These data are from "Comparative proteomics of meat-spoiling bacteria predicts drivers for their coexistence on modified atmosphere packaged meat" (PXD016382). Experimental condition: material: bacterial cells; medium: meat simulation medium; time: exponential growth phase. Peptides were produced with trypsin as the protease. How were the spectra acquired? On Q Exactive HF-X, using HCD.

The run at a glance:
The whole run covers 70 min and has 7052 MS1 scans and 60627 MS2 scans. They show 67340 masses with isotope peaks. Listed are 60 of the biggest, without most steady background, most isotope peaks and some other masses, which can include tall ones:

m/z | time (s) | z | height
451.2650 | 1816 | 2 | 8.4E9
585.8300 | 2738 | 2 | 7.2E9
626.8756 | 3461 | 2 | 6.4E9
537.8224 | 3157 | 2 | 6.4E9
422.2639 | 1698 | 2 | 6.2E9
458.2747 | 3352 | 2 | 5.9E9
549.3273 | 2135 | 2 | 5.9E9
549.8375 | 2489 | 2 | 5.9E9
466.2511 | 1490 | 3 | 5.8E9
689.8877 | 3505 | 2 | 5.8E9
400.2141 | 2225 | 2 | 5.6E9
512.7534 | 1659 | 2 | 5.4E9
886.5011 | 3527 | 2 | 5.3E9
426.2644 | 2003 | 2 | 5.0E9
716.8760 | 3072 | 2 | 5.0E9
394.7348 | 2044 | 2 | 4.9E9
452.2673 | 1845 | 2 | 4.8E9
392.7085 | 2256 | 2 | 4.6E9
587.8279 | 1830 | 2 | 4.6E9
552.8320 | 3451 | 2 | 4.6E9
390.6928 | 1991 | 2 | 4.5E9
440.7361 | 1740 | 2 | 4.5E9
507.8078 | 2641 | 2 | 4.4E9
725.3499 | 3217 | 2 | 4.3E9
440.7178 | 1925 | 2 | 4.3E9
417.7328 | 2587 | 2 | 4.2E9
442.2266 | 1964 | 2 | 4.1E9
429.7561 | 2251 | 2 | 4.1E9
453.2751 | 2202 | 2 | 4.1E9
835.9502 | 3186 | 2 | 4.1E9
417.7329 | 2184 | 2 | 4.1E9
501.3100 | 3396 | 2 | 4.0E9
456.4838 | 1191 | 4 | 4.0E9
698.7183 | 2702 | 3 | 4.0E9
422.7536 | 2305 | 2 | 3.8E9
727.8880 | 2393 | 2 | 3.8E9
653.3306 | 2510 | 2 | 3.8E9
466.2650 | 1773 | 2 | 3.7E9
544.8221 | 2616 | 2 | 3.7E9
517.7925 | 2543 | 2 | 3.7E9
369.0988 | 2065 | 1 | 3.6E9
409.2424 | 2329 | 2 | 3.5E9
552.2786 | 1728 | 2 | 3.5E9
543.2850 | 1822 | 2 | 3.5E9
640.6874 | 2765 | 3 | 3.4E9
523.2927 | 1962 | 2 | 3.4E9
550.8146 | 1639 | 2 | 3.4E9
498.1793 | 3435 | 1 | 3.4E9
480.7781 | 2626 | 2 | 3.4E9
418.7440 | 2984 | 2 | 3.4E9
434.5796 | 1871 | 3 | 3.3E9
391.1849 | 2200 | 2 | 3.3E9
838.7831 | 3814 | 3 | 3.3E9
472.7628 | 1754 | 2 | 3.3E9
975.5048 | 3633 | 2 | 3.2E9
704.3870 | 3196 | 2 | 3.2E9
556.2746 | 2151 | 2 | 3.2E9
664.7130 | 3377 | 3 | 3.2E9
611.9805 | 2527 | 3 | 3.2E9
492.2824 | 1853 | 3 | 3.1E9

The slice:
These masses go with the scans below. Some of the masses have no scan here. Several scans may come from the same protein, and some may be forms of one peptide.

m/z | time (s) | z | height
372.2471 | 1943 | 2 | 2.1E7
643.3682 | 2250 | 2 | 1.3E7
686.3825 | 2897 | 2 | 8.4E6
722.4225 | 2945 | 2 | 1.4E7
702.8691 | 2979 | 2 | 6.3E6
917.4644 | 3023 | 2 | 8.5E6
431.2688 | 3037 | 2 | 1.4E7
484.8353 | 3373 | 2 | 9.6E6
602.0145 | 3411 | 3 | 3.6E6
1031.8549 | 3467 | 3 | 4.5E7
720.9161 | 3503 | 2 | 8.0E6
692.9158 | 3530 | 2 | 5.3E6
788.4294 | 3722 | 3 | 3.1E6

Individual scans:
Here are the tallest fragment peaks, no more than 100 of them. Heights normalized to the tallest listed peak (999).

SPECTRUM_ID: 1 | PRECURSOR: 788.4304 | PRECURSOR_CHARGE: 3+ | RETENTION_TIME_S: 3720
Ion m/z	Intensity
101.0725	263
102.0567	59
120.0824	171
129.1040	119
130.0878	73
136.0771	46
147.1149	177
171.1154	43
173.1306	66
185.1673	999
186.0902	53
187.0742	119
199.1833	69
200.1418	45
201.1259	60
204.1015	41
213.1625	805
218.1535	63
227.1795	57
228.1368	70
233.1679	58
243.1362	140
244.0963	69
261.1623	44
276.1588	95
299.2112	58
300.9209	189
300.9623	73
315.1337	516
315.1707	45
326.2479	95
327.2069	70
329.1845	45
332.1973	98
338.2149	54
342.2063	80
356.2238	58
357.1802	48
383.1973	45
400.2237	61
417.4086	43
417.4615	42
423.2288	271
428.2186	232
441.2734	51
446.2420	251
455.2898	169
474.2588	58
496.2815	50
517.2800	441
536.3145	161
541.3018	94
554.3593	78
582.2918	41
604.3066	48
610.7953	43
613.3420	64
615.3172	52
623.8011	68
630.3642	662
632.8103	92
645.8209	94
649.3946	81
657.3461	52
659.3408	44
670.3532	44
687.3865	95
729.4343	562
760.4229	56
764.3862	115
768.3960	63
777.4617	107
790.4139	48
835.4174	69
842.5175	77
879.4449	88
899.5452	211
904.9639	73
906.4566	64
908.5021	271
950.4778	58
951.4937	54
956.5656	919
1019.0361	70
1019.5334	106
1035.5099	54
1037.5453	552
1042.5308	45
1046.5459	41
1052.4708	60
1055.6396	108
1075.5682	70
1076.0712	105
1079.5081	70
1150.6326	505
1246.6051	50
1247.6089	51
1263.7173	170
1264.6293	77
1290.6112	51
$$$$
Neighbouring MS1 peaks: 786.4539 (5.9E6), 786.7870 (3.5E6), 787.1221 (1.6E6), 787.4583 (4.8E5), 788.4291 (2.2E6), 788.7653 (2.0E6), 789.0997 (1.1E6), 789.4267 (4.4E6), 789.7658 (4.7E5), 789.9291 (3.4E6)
Peak assignments: nothing assigned
Likeliest peptide: no reliable match

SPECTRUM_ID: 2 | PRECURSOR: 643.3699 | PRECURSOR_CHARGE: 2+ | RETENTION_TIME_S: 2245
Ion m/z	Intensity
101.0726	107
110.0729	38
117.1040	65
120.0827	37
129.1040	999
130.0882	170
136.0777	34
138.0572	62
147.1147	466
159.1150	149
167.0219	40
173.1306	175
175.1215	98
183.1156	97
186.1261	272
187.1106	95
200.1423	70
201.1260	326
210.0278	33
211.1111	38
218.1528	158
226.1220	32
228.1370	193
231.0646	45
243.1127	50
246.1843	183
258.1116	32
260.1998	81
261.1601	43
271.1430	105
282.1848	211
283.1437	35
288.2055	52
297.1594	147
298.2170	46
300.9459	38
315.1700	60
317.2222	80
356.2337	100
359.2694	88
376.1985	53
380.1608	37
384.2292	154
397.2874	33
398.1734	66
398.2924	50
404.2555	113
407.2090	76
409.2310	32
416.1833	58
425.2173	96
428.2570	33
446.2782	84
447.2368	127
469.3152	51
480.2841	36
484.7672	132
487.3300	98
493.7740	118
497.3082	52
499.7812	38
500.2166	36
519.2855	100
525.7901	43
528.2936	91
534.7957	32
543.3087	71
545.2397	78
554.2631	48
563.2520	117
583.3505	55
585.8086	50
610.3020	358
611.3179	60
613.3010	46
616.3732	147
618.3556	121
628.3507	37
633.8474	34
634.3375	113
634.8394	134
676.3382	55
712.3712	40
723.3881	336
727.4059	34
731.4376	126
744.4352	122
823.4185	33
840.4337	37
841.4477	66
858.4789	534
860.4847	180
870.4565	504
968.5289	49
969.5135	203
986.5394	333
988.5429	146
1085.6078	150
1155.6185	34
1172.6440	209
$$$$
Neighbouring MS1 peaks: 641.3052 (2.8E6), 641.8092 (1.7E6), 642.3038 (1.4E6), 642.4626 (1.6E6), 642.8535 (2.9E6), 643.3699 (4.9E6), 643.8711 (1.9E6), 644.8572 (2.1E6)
Peak assignments: {"147.11": "y1+ +K", "246.18": "y2+ +V", "359.27": "y3+ +L", "487.33": "y4+ +Q", "616.37": "y5+ +E", "744.44": "y6+ +Q", "858.48": "y7+ +N", "986.54": "y8+ +Q", "493.77": "y8++", "1085.61": "y9+ +V", "543.31": "y9++", "1172.64": "y10+ +S", "201.13": "b2+ +IS", "428.26": "b4+ +VQ", "129.10": "y1-H2O+", "130.09": "y1-NH3+", "727.41": "y6-NH3+", "841.45": "y7-NH3+", "968.53": "y8-H2O+", "969.51": "y8-NH3+", "484.77": "y8-H2O++", "534.80": "y9-NH3++", "1155.62": "y10-NH3+", "183.12": "b2-H2O+", "282.18": "b3-H2O+", "173.13": "a2+", "297.16": "internal SVQ-H2O", "315.17": "internal SVQ", "500.22": "internal QNQE", "101.07": "immonium Q"}
Likeliest peptide: ISVQNQEQLVK (99%)
Source protein: DNA polymerase III subunit delta (holA, A0AB35G270)

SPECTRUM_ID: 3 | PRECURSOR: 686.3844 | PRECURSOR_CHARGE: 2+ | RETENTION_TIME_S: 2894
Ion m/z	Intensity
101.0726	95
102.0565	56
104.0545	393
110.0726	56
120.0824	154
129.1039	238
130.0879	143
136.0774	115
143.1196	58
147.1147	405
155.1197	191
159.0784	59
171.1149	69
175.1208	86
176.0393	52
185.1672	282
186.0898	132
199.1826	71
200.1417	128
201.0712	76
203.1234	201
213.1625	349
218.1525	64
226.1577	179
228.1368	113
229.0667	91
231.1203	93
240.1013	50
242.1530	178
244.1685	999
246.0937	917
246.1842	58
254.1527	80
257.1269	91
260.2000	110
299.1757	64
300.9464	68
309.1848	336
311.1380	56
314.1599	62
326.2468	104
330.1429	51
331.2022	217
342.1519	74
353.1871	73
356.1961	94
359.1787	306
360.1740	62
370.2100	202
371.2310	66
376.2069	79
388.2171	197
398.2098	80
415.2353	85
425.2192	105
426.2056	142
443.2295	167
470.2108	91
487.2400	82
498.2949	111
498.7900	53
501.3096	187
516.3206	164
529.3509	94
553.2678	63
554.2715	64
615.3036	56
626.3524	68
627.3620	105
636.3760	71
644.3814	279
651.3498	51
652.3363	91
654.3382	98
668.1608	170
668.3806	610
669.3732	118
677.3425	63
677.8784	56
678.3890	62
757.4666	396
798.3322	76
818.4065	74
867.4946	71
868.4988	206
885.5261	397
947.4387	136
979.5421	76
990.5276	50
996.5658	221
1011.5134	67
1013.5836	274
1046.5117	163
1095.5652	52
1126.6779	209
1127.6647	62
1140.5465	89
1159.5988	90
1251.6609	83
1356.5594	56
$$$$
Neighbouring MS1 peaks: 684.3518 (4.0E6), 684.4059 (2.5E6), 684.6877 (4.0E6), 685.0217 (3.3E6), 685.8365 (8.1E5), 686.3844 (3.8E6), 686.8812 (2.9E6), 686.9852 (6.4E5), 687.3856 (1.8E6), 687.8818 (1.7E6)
Peak assignments: {"147.11": "y1+ +K", "260.20": "y2+ +I", "516.32": "y4+ +QQ", "644.38": "y5+ +Q", "757.47": "y6+ +L", "885.53": "y7+ +Q", "1013.58": "y8+ +Q", "1126.68": "y9+ +L", "246.09": "b2+ +MN", "359.18": "b3+ +L", "487.24": "b4+ +Q", "615.30": "b5+ +Q", "129.10": "y1-H2O+", "130.09": "y1-NH3+", "371.23": "y3-NH3+", "868.50": "y7-NH3+", "996.57": "y8-NH3+", "229.07": "b2-NH3+", "342.15": "b3-NH3+", "470.21": "b4-NH3+", "356.20": "internal NLQ", "101.07": "immonium Q", "104.05": "immonium M"}
Likeliest peptide: MNLQQLQQQIK (99%)
Source protein: DNA polymerase III subunit delta (holA, A0AB35G270)

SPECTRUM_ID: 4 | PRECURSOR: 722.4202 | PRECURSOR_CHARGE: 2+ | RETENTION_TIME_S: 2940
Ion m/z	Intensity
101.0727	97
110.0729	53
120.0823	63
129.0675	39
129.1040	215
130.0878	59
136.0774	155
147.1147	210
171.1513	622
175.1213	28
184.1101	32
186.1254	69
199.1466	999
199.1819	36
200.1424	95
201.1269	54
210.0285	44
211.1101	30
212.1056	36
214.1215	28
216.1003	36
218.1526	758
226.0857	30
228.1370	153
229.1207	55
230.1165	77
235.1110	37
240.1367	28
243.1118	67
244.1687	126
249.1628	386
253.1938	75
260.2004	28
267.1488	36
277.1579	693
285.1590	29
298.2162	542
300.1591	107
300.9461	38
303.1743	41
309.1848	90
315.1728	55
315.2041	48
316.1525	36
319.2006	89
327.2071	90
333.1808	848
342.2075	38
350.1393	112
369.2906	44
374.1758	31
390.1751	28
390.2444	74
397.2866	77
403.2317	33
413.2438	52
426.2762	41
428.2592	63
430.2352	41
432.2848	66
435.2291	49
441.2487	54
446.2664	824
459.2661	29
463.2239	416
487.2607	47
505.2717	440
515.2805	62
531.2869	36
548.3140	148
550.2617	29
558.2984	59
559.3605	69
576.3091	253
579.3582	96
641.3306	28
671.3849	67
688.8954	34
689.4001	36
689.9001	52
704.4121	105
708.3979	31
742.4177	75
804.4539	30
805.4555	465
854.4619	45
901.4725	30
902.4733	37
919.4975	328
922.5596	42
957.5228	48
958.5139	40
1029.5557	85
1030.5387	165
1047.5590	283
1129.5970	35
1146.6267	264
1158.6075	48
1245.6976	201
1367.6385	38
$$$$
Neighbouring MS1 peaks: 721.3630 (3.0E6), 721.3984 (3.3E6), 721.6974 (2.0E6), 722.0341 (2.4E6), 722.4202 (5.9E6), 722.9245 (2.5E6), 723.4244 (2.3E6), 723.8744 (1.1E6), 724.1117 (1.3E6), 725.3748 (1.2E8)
Peak assignments: {"147.11": "y1+ +K", "218.15": "y2+ +A", "319.20": "y3+ +T", "432.28": "y4+ +L", "579.36": "y5+ +F", "708.40": "y6+ +E", "805.46": "y7+ +P", "403.23": "y7++", "919.50": "y8+ +N", "1047.56": "y9+ +Q", "1146.63": "y10+ +V", "1245.70": "y11+ +V", "199.15": "b2+ +VV", "298.22": "b3+ +V", "397.29": "b4+ +V", "129.10": "y1-H2O+", "130.09": "y1-NH3+", "200.14": "y2-H2O+", "201.13": "y2-NH3+", "902.47": "y8-NH3+", "1029.56": "y9-H2O+", "1030.54": "y9-NH3+", "515.28": "y9-H2O++", "1129.60": "y10-NH3+", "171.15": "a2+", "369.29": "a4+", "184.11": "internal NP-CO", "212.11": "internal NP", "228.14": "internal VQ", "243.11": "internal QN", "327.21": "internal VVQ", "374.18": "internal PEF", "426.28": "internal VVVQ", "441.25": "internal VVQN", "487.26": "internal PEFL", "101.07": "immonium Q", "120.08": "immonium F"}
Likeliest peptide: VVVVQNPEFLTAK (99%)
Source protein: DNA polymerase III subunit delta (holA, A0AB35G270)
Probable second peptide in the scan: AGTMTTVHAYTASQALQDAPK (3+, m/z 721.37): b2+ 129.07, b3+ 230.12, y2+ 244.17, y3+ 315.20, y4+ 430.24, y5+ 558.30, y6+ 671.38, y7+ 742.42

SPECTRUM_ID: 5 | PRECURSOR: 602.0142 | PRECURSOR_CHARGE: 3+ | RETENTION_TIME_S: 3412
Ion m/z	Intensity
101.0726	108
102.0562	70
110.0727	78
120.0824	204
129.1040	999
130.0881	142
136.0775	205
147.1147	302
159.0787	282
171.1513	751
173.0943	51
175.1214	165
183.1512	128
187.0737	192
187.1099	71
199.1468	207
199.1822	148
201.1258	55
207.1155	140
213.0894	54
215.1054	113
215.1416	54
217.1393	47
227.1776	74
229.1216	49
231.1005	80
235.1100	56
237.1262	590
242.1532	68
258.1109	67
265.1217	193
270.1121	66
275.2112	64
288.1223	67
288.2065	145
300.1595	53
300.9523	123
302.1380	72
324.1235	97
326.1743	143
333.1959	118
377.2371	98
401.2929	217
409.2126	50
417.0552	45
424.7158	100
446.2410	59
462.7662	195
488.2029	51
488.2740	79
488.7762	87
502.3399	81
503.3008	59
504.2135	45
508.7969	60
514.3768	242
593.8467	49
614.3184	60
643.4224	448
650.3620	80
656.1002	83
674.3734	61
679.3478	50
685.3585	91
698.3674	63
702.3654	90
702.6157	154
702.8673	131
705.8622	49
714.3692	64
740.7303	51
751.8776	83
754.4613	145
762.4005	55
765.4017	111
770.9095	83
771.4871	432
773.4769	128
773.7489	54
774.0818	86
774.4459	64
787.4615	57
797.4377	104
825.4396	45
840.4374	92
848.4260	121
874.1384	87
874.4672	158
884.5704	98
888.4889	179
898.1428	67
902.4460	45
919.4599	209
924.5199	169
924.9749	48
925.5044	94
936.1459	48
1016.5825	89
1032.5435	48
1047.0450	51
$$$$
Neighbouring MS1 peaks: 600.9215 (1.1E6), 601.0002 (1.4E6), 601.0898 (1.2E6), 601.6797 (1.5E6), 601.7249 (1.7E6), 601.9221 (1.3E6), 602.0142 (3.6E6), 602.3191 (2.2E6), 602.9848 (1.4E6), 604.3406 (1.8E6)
Peak assignments: {"175.12": "y1+ +R", "288.21": "y2+ +L", "401.29": "y3+ +I", "514.38": "y4+ +L", "643.42": "y5+ +E", "771.49": "y6+ +Q", "884.57": "y7+ +L", "235.11": "b2+ +AY", "848.43": "b7+", "424.72": "b7++", "919.46": "b8+ +A", "1032.54": "b9+ +L", "754.46": "y6-NH3+", "377.24": "y6-H2O++", "902.45": "b8-NH3+", "207.12": "a2+", "300.16": "internal DAL", "101.07": "immonium Q", "102.06": "immonium E", "136.08": "immonium Y"}
Likeliest peptide: AYKIEQDALQELILR with an M+1 precursor (99%)
Source protein: a variant or close relative of DNA polymerase III subunit delta (holA, A0AB35G270)

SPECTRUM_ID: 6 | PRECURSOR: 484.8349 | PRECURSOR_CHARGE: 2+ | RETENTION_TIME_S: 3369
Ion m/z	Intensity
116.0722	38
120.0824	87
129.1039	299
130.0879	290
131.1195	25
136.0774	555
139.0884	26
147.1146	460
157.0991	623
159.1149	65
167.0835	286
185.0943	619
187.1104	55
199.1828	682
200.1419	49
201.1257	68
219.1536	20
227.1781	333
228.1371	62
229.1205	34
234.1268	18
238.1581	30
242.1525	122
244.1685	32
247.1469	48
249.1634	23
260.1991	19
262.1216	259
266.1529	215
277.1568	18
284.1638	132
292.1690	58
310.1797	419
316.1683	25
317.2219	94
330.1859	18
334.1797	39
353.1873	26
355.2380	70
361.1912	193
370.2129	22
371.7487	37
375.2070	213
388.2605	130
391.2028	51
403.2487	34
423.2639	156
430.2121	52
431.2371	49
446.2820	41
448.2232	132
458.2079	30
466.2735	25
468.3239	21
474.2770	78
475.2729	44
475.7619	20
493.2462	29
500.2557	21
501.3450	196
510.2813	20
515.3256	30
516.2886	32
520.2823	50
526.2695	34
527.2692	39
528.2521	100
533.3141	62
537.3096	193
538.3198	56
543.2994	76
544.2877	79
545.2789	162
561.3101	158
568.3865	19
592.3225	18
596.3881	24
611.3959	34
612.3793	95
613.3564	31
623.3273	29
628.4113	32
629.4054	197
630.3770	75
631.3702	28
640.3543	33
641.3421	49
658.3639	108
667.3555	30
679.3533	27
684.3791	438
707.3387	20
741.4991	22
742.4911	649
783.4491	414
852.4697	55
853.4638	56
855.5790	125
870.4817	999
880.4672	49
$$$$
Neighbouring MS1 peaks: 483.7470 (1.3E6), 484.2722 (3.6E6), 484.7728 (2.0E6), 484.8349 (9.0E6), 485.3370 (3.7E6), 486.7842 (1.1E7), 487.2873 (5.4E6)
Peak assignments: {"147.11": "y1+ +K", "260.20": "y2+ +L", "317.22": "y3+ +G", "388.26": "y4+ +A", "501.35": "y5+ +I", "629.41": "y6+ +Q", "742.49": "y7+ +L", "371.75": "y7++", "855.58": "y8+ +L", "227.18": "b2+ +LL", "468.32": "b4+ +LQ", "129.10": "y1-H2O+", "130.09": "y1-NH3+", "612.38": "y6-NH3+", "199.18": "a2+", "242.15": "internal IAG", "355.24": "internal LLQ", "370.21": "internal QIAG"}
Likeliest peptide: LLLQIAGLK (99%)
Source protein: DNA polymerase III subunit delta (holA, A0AB35G270)

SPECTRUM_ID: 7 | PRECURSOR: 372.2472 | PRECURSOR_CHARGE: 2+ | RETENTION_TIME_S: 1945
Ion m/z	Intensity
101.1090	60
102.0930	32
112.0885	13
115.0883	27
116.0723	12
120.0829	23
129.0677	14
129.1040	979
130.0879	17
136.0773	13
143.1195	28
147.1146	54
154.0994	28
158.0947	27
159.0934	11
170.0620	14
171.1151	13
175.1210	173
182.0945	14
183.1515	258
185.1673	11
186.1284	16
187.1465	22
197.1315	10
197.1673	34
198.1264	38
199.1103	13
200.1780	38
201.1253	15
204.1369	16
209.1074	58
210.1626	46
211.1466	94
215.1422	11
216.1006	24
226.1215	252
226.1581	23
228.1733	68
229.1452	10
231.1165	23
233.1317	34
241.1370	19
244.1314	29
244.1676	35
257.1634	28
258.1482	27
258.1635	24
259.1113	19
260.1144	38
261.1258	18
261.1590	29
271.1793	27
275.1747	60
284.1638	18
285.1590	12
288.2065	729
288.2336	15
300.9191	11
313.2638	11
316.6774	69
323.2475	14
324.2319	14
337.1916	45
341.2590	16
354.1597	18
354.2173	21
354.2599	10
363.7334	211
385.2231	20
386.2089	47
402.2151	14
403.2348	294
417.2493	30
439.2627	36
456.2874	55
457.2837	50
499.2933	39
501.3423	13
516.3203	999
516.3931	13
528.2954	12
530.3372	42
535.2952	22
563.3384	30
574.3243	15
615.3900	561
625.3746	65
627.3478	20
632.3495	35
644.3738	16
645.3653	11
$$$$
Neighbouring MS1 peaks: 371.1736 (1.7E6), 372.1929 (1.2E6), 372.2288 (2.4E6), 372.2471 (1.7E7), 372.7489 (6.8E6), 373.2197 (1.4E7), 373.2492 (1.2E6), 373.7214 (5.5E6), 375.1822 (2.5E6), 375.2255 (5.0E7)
Peak assignments: nothing assigned
Likeliest peptide: no reliable match

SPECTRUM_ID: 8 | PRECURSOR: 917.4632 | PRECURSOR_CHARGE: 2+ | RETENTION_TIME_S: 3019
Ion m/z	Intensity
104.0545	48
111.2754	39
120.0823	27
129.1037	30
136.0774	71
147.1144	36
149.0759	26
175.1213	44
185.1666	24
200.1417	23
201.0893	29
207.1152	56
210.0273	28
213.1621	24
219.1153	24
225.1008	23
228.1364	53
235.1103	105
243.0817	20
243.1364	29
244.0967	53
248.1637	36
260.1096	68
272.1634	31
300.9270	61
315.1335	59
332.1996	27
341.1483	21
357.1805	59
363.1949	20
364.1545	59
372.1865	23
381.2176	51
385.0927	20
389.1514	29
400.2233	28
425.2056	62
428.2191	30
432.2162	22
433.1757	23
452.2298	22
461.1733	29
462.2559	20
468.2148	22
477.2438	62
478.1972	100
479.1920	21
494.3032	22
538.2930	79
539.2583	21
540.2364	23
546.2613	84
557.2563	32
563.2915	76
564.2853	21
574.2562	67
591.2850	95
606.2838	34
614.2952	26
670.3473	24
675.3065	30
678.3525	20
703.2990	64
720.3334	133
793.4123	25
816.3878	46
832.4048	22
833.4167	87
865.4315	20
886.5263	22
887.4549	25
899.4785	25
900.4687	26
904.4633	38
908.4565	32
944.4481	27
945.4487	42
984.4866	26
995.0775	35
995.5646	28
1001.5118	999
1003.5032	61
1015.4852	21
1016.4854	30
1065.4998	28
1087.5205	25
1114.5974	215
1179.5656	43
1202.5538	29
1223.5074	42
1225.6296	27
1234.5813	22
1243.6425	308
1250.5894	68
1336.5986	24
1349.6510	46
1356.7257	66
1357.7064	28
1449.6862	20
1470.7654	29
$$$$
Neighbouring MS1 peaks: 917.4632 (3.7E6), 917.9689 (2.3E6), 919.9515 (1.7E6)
Peak assignments: {"175.12": "y1+ +R", "477.24": "y4+ +SQS", "606.28": "y5+ +E", "904.46": "y8+ +ALN", "1243.64": "y11+ +ELP", "1356.73": "y12+ +I", "1470.77": "y13+ +N", "235.11": "b2+ +YA", "364.15": "b3+ +E", "478.20": "b4+ +N", "591.29": "b5+ +I", "720.33": "b6+ +E", "833.42": "b7+ +L", "1001.51": "b9+ +PA", "1114.60": "b10+ +L", "1357.71": "b12+ +NE", "1225.63": "y11-H2O+", "670.35": "y12-NH3++", "461.17": "b4-NH3+", "574.26": "b5-NH3+", "703.30": "b6-NH3+", "816.39": "b7-NH3+", "984.49": "b9-NH3+", "207.12": "a2+", "563.29": "a5+", "908.46": "precursor-H2O++", "200.14": "internal NI-CO", "201.09": "internal AE", "228.14": "internal NI", "243.14": "internal IE", "244.10": "internal EN", "315.13": "internal AEN", "357.18": "internal ENI", "428.22": "internal AENI", "136.08": "immonium Y"}
Likeliest peptide: YAENIELPALNESQSR (99%)
Source protein: DNA polymerase III subunit delta (holA, A0AB35G270)

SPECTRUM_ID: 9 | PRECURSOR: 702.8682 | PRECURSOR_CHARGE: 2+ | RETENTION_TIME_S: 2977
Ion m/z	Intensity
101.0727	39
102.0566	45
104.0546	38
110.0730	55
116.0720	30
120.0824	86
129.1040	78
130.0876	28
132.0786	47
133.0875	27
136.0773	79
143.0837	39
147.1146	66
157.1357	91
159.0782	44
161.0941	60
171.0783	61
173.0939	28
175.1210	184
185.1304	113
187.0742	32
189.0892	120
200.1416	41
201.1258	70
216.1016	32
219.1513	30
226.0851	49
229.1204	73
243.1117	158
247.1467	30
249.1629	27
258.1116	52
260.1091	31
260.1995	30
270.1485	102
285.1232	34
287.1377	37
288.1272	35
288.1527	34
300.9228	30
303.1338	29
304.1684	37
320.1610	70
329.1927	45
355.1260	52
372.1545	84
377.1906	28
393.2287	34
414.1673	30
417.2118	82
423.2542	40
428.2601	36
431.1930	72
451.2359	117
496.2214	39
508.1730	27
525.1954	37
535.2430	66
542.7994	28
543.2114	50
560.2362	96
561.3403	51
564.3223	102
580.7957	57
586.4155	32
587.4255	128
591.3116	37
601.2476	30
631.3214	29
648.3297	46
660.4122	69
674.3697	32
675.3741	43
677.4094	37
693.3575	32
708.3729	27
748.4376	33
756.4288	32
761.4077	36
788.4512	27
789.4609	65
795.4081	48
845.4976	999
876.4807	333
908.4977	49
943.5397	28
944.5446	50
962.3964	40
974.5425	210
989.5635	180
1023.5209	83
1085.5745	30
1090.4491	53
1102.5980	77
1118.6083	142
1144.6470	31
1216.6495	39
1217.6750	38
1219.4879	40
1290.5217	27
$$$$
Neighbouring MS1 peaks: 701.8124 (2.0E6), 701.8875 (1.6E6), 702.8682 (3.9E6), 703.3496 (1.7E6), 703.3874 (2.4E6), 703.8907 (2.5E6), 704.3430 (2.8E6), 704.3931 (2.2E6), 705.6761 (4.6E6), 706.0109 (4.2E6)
Peak assignments: {"175.12": "y1+ +R", "304.17": "y2+ +E", "451.24": "y3+ +F", "564.32": "y4+ +L", "677.41": "y5+ +L", "748.44": "y6+ +A", "845.50": "y7+ +P", "423.25": "y7++", "974.54": "y8+ +E", "1102.60": "y9+ +Q", "1216.65": "y10+ +N", "189.09": "b2+ +ST", "303.13": "b3+ +N", "431.19": "b4+ +Q", "560.24": "b5+ +E", "287.14": "y2-NH3+", "1085.57": "y9-NH3+", "542.80": "y9-H2O++", "171.08": "b2-H2O+", "285.12": "b3-H2O+", "414.17": "b4-NH3+", "543.21": "b5-NH3+", "161.09": "a2+", "372.15": "internal NQE", "101.07": "immonium Q", "102.06": "immonium E", "120.08": "immonium F"}
Likeliest peptide: STNQEPALLFER (99%)
Source protein: DNA polymerase III subunit delta (holA, A0AB35G270)

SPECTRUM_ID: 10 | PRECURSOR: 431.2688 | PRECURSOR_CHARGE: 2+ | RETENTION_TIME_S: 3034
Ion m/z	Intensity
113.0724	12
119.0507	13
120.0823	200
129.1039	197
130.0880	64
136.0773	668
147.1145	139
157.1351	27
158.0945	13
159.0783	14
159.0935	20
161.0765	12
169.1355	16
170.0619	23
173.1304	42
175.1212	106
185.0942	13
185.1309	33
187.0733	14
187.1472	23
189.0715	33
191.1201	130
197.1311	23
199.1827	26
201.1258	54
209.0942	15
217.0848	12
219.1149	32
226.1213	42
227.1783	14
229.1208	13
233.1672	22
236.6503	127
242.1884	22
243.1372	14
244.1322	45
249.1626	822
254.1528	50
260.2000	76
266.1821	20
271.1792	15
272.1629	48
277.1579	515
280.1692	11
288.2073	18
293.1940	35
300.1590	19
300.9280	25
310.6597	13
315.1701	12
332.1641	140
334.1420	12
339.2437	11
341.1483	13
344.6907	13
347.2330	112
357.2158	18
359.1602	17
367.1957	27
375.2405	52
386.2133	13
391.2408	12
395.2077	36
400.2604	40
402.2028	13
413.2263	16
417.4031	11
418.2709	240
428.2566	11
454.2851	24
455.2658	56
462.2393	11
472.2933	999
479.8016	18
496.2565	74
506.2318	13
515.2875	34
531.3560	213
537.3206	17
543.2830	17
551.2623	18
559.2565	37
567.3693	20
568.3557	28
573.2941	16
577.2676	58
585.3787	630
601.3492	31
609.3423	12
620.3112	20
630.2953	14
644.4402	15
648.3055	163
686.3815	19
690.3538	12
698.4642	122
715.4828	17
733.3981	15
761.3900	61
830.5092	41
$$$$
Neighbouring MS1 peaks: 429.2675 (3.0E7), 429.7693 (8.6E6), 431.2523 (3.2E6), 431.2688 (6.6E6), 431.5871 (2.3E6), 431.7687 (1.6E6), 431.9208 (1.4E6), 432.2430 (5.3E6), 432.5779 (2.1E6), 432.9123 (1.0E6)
Peak assignments: {"175.12": "y1+ +R", "288.21": "y2+ +L", "375.24": "y3+ +S", "472.29": "y4+ +P", "236.65": "y4++", "585.38": "y5+ +L", "293.19": "y5++", "698.46": "y6+ +L", "277.16": "b2+ +YL", "158.09": "y1-NH3+", "271.18": "y2-NH3+", "454.29": "y4-H2O+", "455.27": "y4-NH3+", "567.37": "y5-H2O+", "568.36": "y5-NH3+", "249.16": "a2+", "173.13": "internal SL-CO", "185.09": "internal PS", "199.18": "internal LL-CO", "201.13": "internal SL", "227.18": "internal LL", "136.08": "immonium Y"}
Likeliest peptide: YLLPSLR (99%)
Source protein: DNA polymerase III subunit delta (holA, A0AB35G270)
Probable second peptide in the scan: AFDKDAIIASLK (3+, m/z 431.25): y1+ 147.11, b2+ 219.11, y2+ 260.20, b3+ 334.14, y3+ 347.23, y4+ 418.27, b4+ 462.24, y5+ 531.36, b5+ 577.27, y6+ 644.44, b6+ 648.31, y7+ 715.48, b7+ 761.39, y8+ 830.51

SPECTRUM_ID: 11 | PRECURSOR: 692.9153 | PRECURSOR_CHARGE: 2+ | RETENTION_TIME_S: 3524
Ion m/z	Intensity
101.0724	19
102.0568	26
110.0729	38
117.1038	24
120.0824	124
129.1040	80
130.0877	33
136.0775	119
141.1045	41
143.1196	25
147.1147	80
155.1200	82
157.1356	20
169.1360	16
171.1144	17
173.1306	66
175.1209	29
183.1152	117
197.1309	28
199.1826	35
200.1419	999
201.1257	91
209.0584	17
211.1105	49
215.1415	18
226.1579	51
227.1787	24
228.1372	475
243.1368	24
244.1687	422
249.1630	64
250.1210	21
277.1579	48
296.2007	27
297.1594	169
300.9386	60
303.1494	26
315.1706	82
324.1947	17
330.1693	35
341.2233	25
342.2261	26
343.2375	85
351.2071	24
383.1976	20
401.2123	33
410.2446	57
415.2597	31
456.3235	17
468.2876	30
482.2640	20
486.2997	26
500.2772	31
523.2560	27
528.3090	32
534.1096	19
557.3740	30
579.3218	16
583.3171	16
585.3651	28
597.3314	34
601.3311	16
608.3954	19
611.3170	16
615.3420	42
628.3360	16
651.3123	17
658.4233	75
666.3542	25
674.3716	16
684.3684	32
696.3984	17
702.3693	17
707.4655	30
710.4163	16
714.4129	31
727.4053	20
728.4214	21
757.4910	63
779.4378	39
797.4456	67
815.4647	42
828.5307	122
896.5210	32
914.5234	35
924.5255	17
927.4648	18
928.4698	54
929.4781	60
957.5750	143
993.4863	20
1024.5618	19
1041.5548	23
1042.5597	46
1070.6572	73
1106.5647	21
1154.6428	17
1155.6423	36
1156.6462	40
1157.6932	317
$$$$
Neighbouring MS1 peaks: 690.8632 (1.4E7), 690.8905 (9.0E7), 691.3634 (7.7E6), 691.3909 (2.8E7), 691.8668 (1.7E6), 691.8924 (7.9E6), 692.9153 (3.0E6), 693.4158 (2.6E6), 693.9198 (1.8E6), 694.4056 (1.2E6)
Peak assignments: {"147.11": "y1+ +K", "244.17": "y2+ +P", "343.24": "y3+ +V", "456.32": "y4+ +L", "557.37": "y5+ +T", "658.42": "y6+ +T", "757.49": "y7+ +V", "828.53": "y8+ +A", "957.58": "y9+ +E", "1070.66": "y10+ +L", "1157.69": "y11+ +S", "228.14": "b2+ +NI", "315.17": "b3+ +S", "628.34": "b6+ +LEA", "727.41": "b7+ +V", "129.10": "y1-H2O+", "130.09": "y1-NH3+", "226.16": "y2-H2O+", "211.11": "b2-NH3+", "297.16": "b3-H2O+", "410.24": "b4-H2O+", "611.32": "b6-NH3+", "200.14": "a2+", "143.12": "internal AV-CO", "169.14": "internal VP-CO", "171.11": "internal AV", "173.13": "internal IS-CO", "183.12": "internal IS-H2O", "197.13": "internal VP", "201.13": "internal IS", "215.14": "internal TL", "243.14": "internal LE", "330.17": "internal SLE", "415.26": "internal VTTL", "102.06": "immonium E"}
Likeliest peptide: NISLEAVTTLVPK (99%)
Source protein: DNA polymerase III subunit delta (holA, A0AB35G270)

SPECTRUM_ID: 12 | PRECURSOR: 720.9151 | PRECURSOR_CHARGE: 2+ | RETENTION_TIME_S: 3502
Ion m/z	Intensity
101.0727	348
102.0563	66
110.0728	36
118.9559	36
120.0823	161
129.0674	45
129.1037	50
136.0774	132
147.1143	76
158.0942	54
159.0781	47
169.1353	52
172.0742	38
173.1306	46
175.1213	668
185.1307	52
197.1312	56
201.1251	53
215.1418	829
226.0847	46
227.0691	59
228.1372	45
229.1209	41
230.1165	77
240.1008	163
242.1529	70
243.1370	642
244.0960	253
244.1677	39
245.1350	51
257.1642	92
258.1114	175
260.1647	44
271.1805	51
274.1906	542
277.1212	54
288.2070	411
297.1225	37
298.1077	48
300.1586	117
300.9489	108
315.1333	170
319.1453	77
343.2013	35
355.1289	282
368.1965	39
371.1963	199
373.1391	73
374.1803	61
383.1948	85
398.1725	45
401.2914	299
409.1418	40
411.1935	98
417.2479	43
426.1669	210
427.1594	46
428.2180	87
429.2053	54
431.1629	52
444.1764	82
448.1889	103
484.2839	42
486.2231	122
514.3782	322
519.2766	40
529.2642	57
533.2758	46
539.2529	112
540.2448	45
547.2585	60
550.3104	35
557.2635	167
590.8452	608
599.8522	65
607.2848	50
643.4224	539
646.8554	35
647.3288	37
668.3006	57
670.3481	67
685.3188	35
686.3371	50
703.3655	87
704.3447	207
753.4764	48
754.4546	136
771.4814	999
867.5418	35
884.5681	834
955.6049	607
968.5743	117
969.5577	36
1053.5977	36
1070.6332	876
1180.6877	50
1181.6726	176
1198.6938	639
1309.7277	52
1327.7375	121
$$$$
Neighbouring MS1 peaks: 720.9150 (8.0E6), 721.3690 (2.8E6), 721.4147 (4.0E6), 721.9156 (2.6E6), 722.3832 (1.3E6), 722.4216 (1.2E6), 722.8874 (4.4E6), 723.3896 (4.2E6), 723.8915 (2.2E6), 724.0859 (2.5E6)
Peak assignments: {"175.12": "y1+ +R", "288.21": "y2+ +L", "401.29": "y3+ +I", "514.38": "y4+ +L", "643.42": "y5+ +E", "771.48": "y6+ +Q", "884.57": "y7+ +L", "955.60": "y8+ +A", "1070.63": "y9+ +D", "1198.69": "y10+ +Q", "599.85": "y10++", "1327.74": "y11+ +E", "243.14": "b2+ +IE", "371.20": "b3+ +Q", "486.22": "b4+ +D", "557.26": "b5+ +A", "670.35": "b6+ +L", "158.09": "y1-NH3+", "271.18": "y2-NH3+", "753.48": "y6-H2O+", "754.45": "y6-NH3+", "867.54": "y7-NH3+", "1053.60": "y9-NH3+", "1180.69": "y10-H2O+", "1181.67": "y10-NH3+", "590.85": "y10-H2O++", "1309.73": "y11-H2O+", "539.25": "b5-H2O+", "215.14": "a2+", "343.20": "a3+", "529.26": "a5+", "185.13": "internal AL", "230.12": "internal EQ-CO", "240.10": "internal EQ-H2O", "242.15": "internal LQ", "244.10": "internal QD", "258.11": "internal EQ", "300.16": "internal DAL", "315.13": "internal QDA", "355.13": "internal EQD-H2O", "373.14": "internal EQD", "428.22": "internal QDAL", "444.18": "internal EQDA", "484.28": "internal LQEL", "101.07": "immonium Q", "102.06": "immonium E"}
Likeliest peptide: IEQDALQELILR (99%)
Source protein: a variant or close relative of DNA polymerase III subunit delta (holA, A0AB35G270)

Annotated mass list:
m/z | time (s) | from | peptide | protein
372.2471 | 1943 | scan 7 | unknown | -
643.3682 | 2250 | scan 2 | ISVQNQEQLVK | holA
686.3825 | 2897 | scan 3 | MNLQQLQQQIK | holA
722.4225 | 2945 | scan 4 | VVVVQNPEFLTAK | holA
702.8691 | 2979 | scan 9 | STNQEPALLFER | holA
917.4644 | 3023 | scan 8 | YAENIELPALNESQSR | holA
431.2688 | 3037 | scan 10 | YLLPSLR | holA
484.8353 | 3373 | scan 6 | LLLQIAGLK | holA
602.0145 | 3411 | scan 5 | AYKIEQDALQELILR with an M+1 precursor | a variant or close relative of holA
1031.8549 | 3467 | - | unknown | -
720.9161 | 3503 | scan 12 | IEQDALQELILR | a variant or close relative of holA
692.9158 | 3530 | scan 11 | NISLEAVTTLVPK | holA
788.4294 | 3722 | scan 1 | unknown | -

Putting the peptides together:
- Scans 2, 3, 4, 5, 6, 8, 9, 10, 11 and 12: 10 peptides of DNA polymerase III subunit delta (holA, A0AB35G270) or of its close relatives.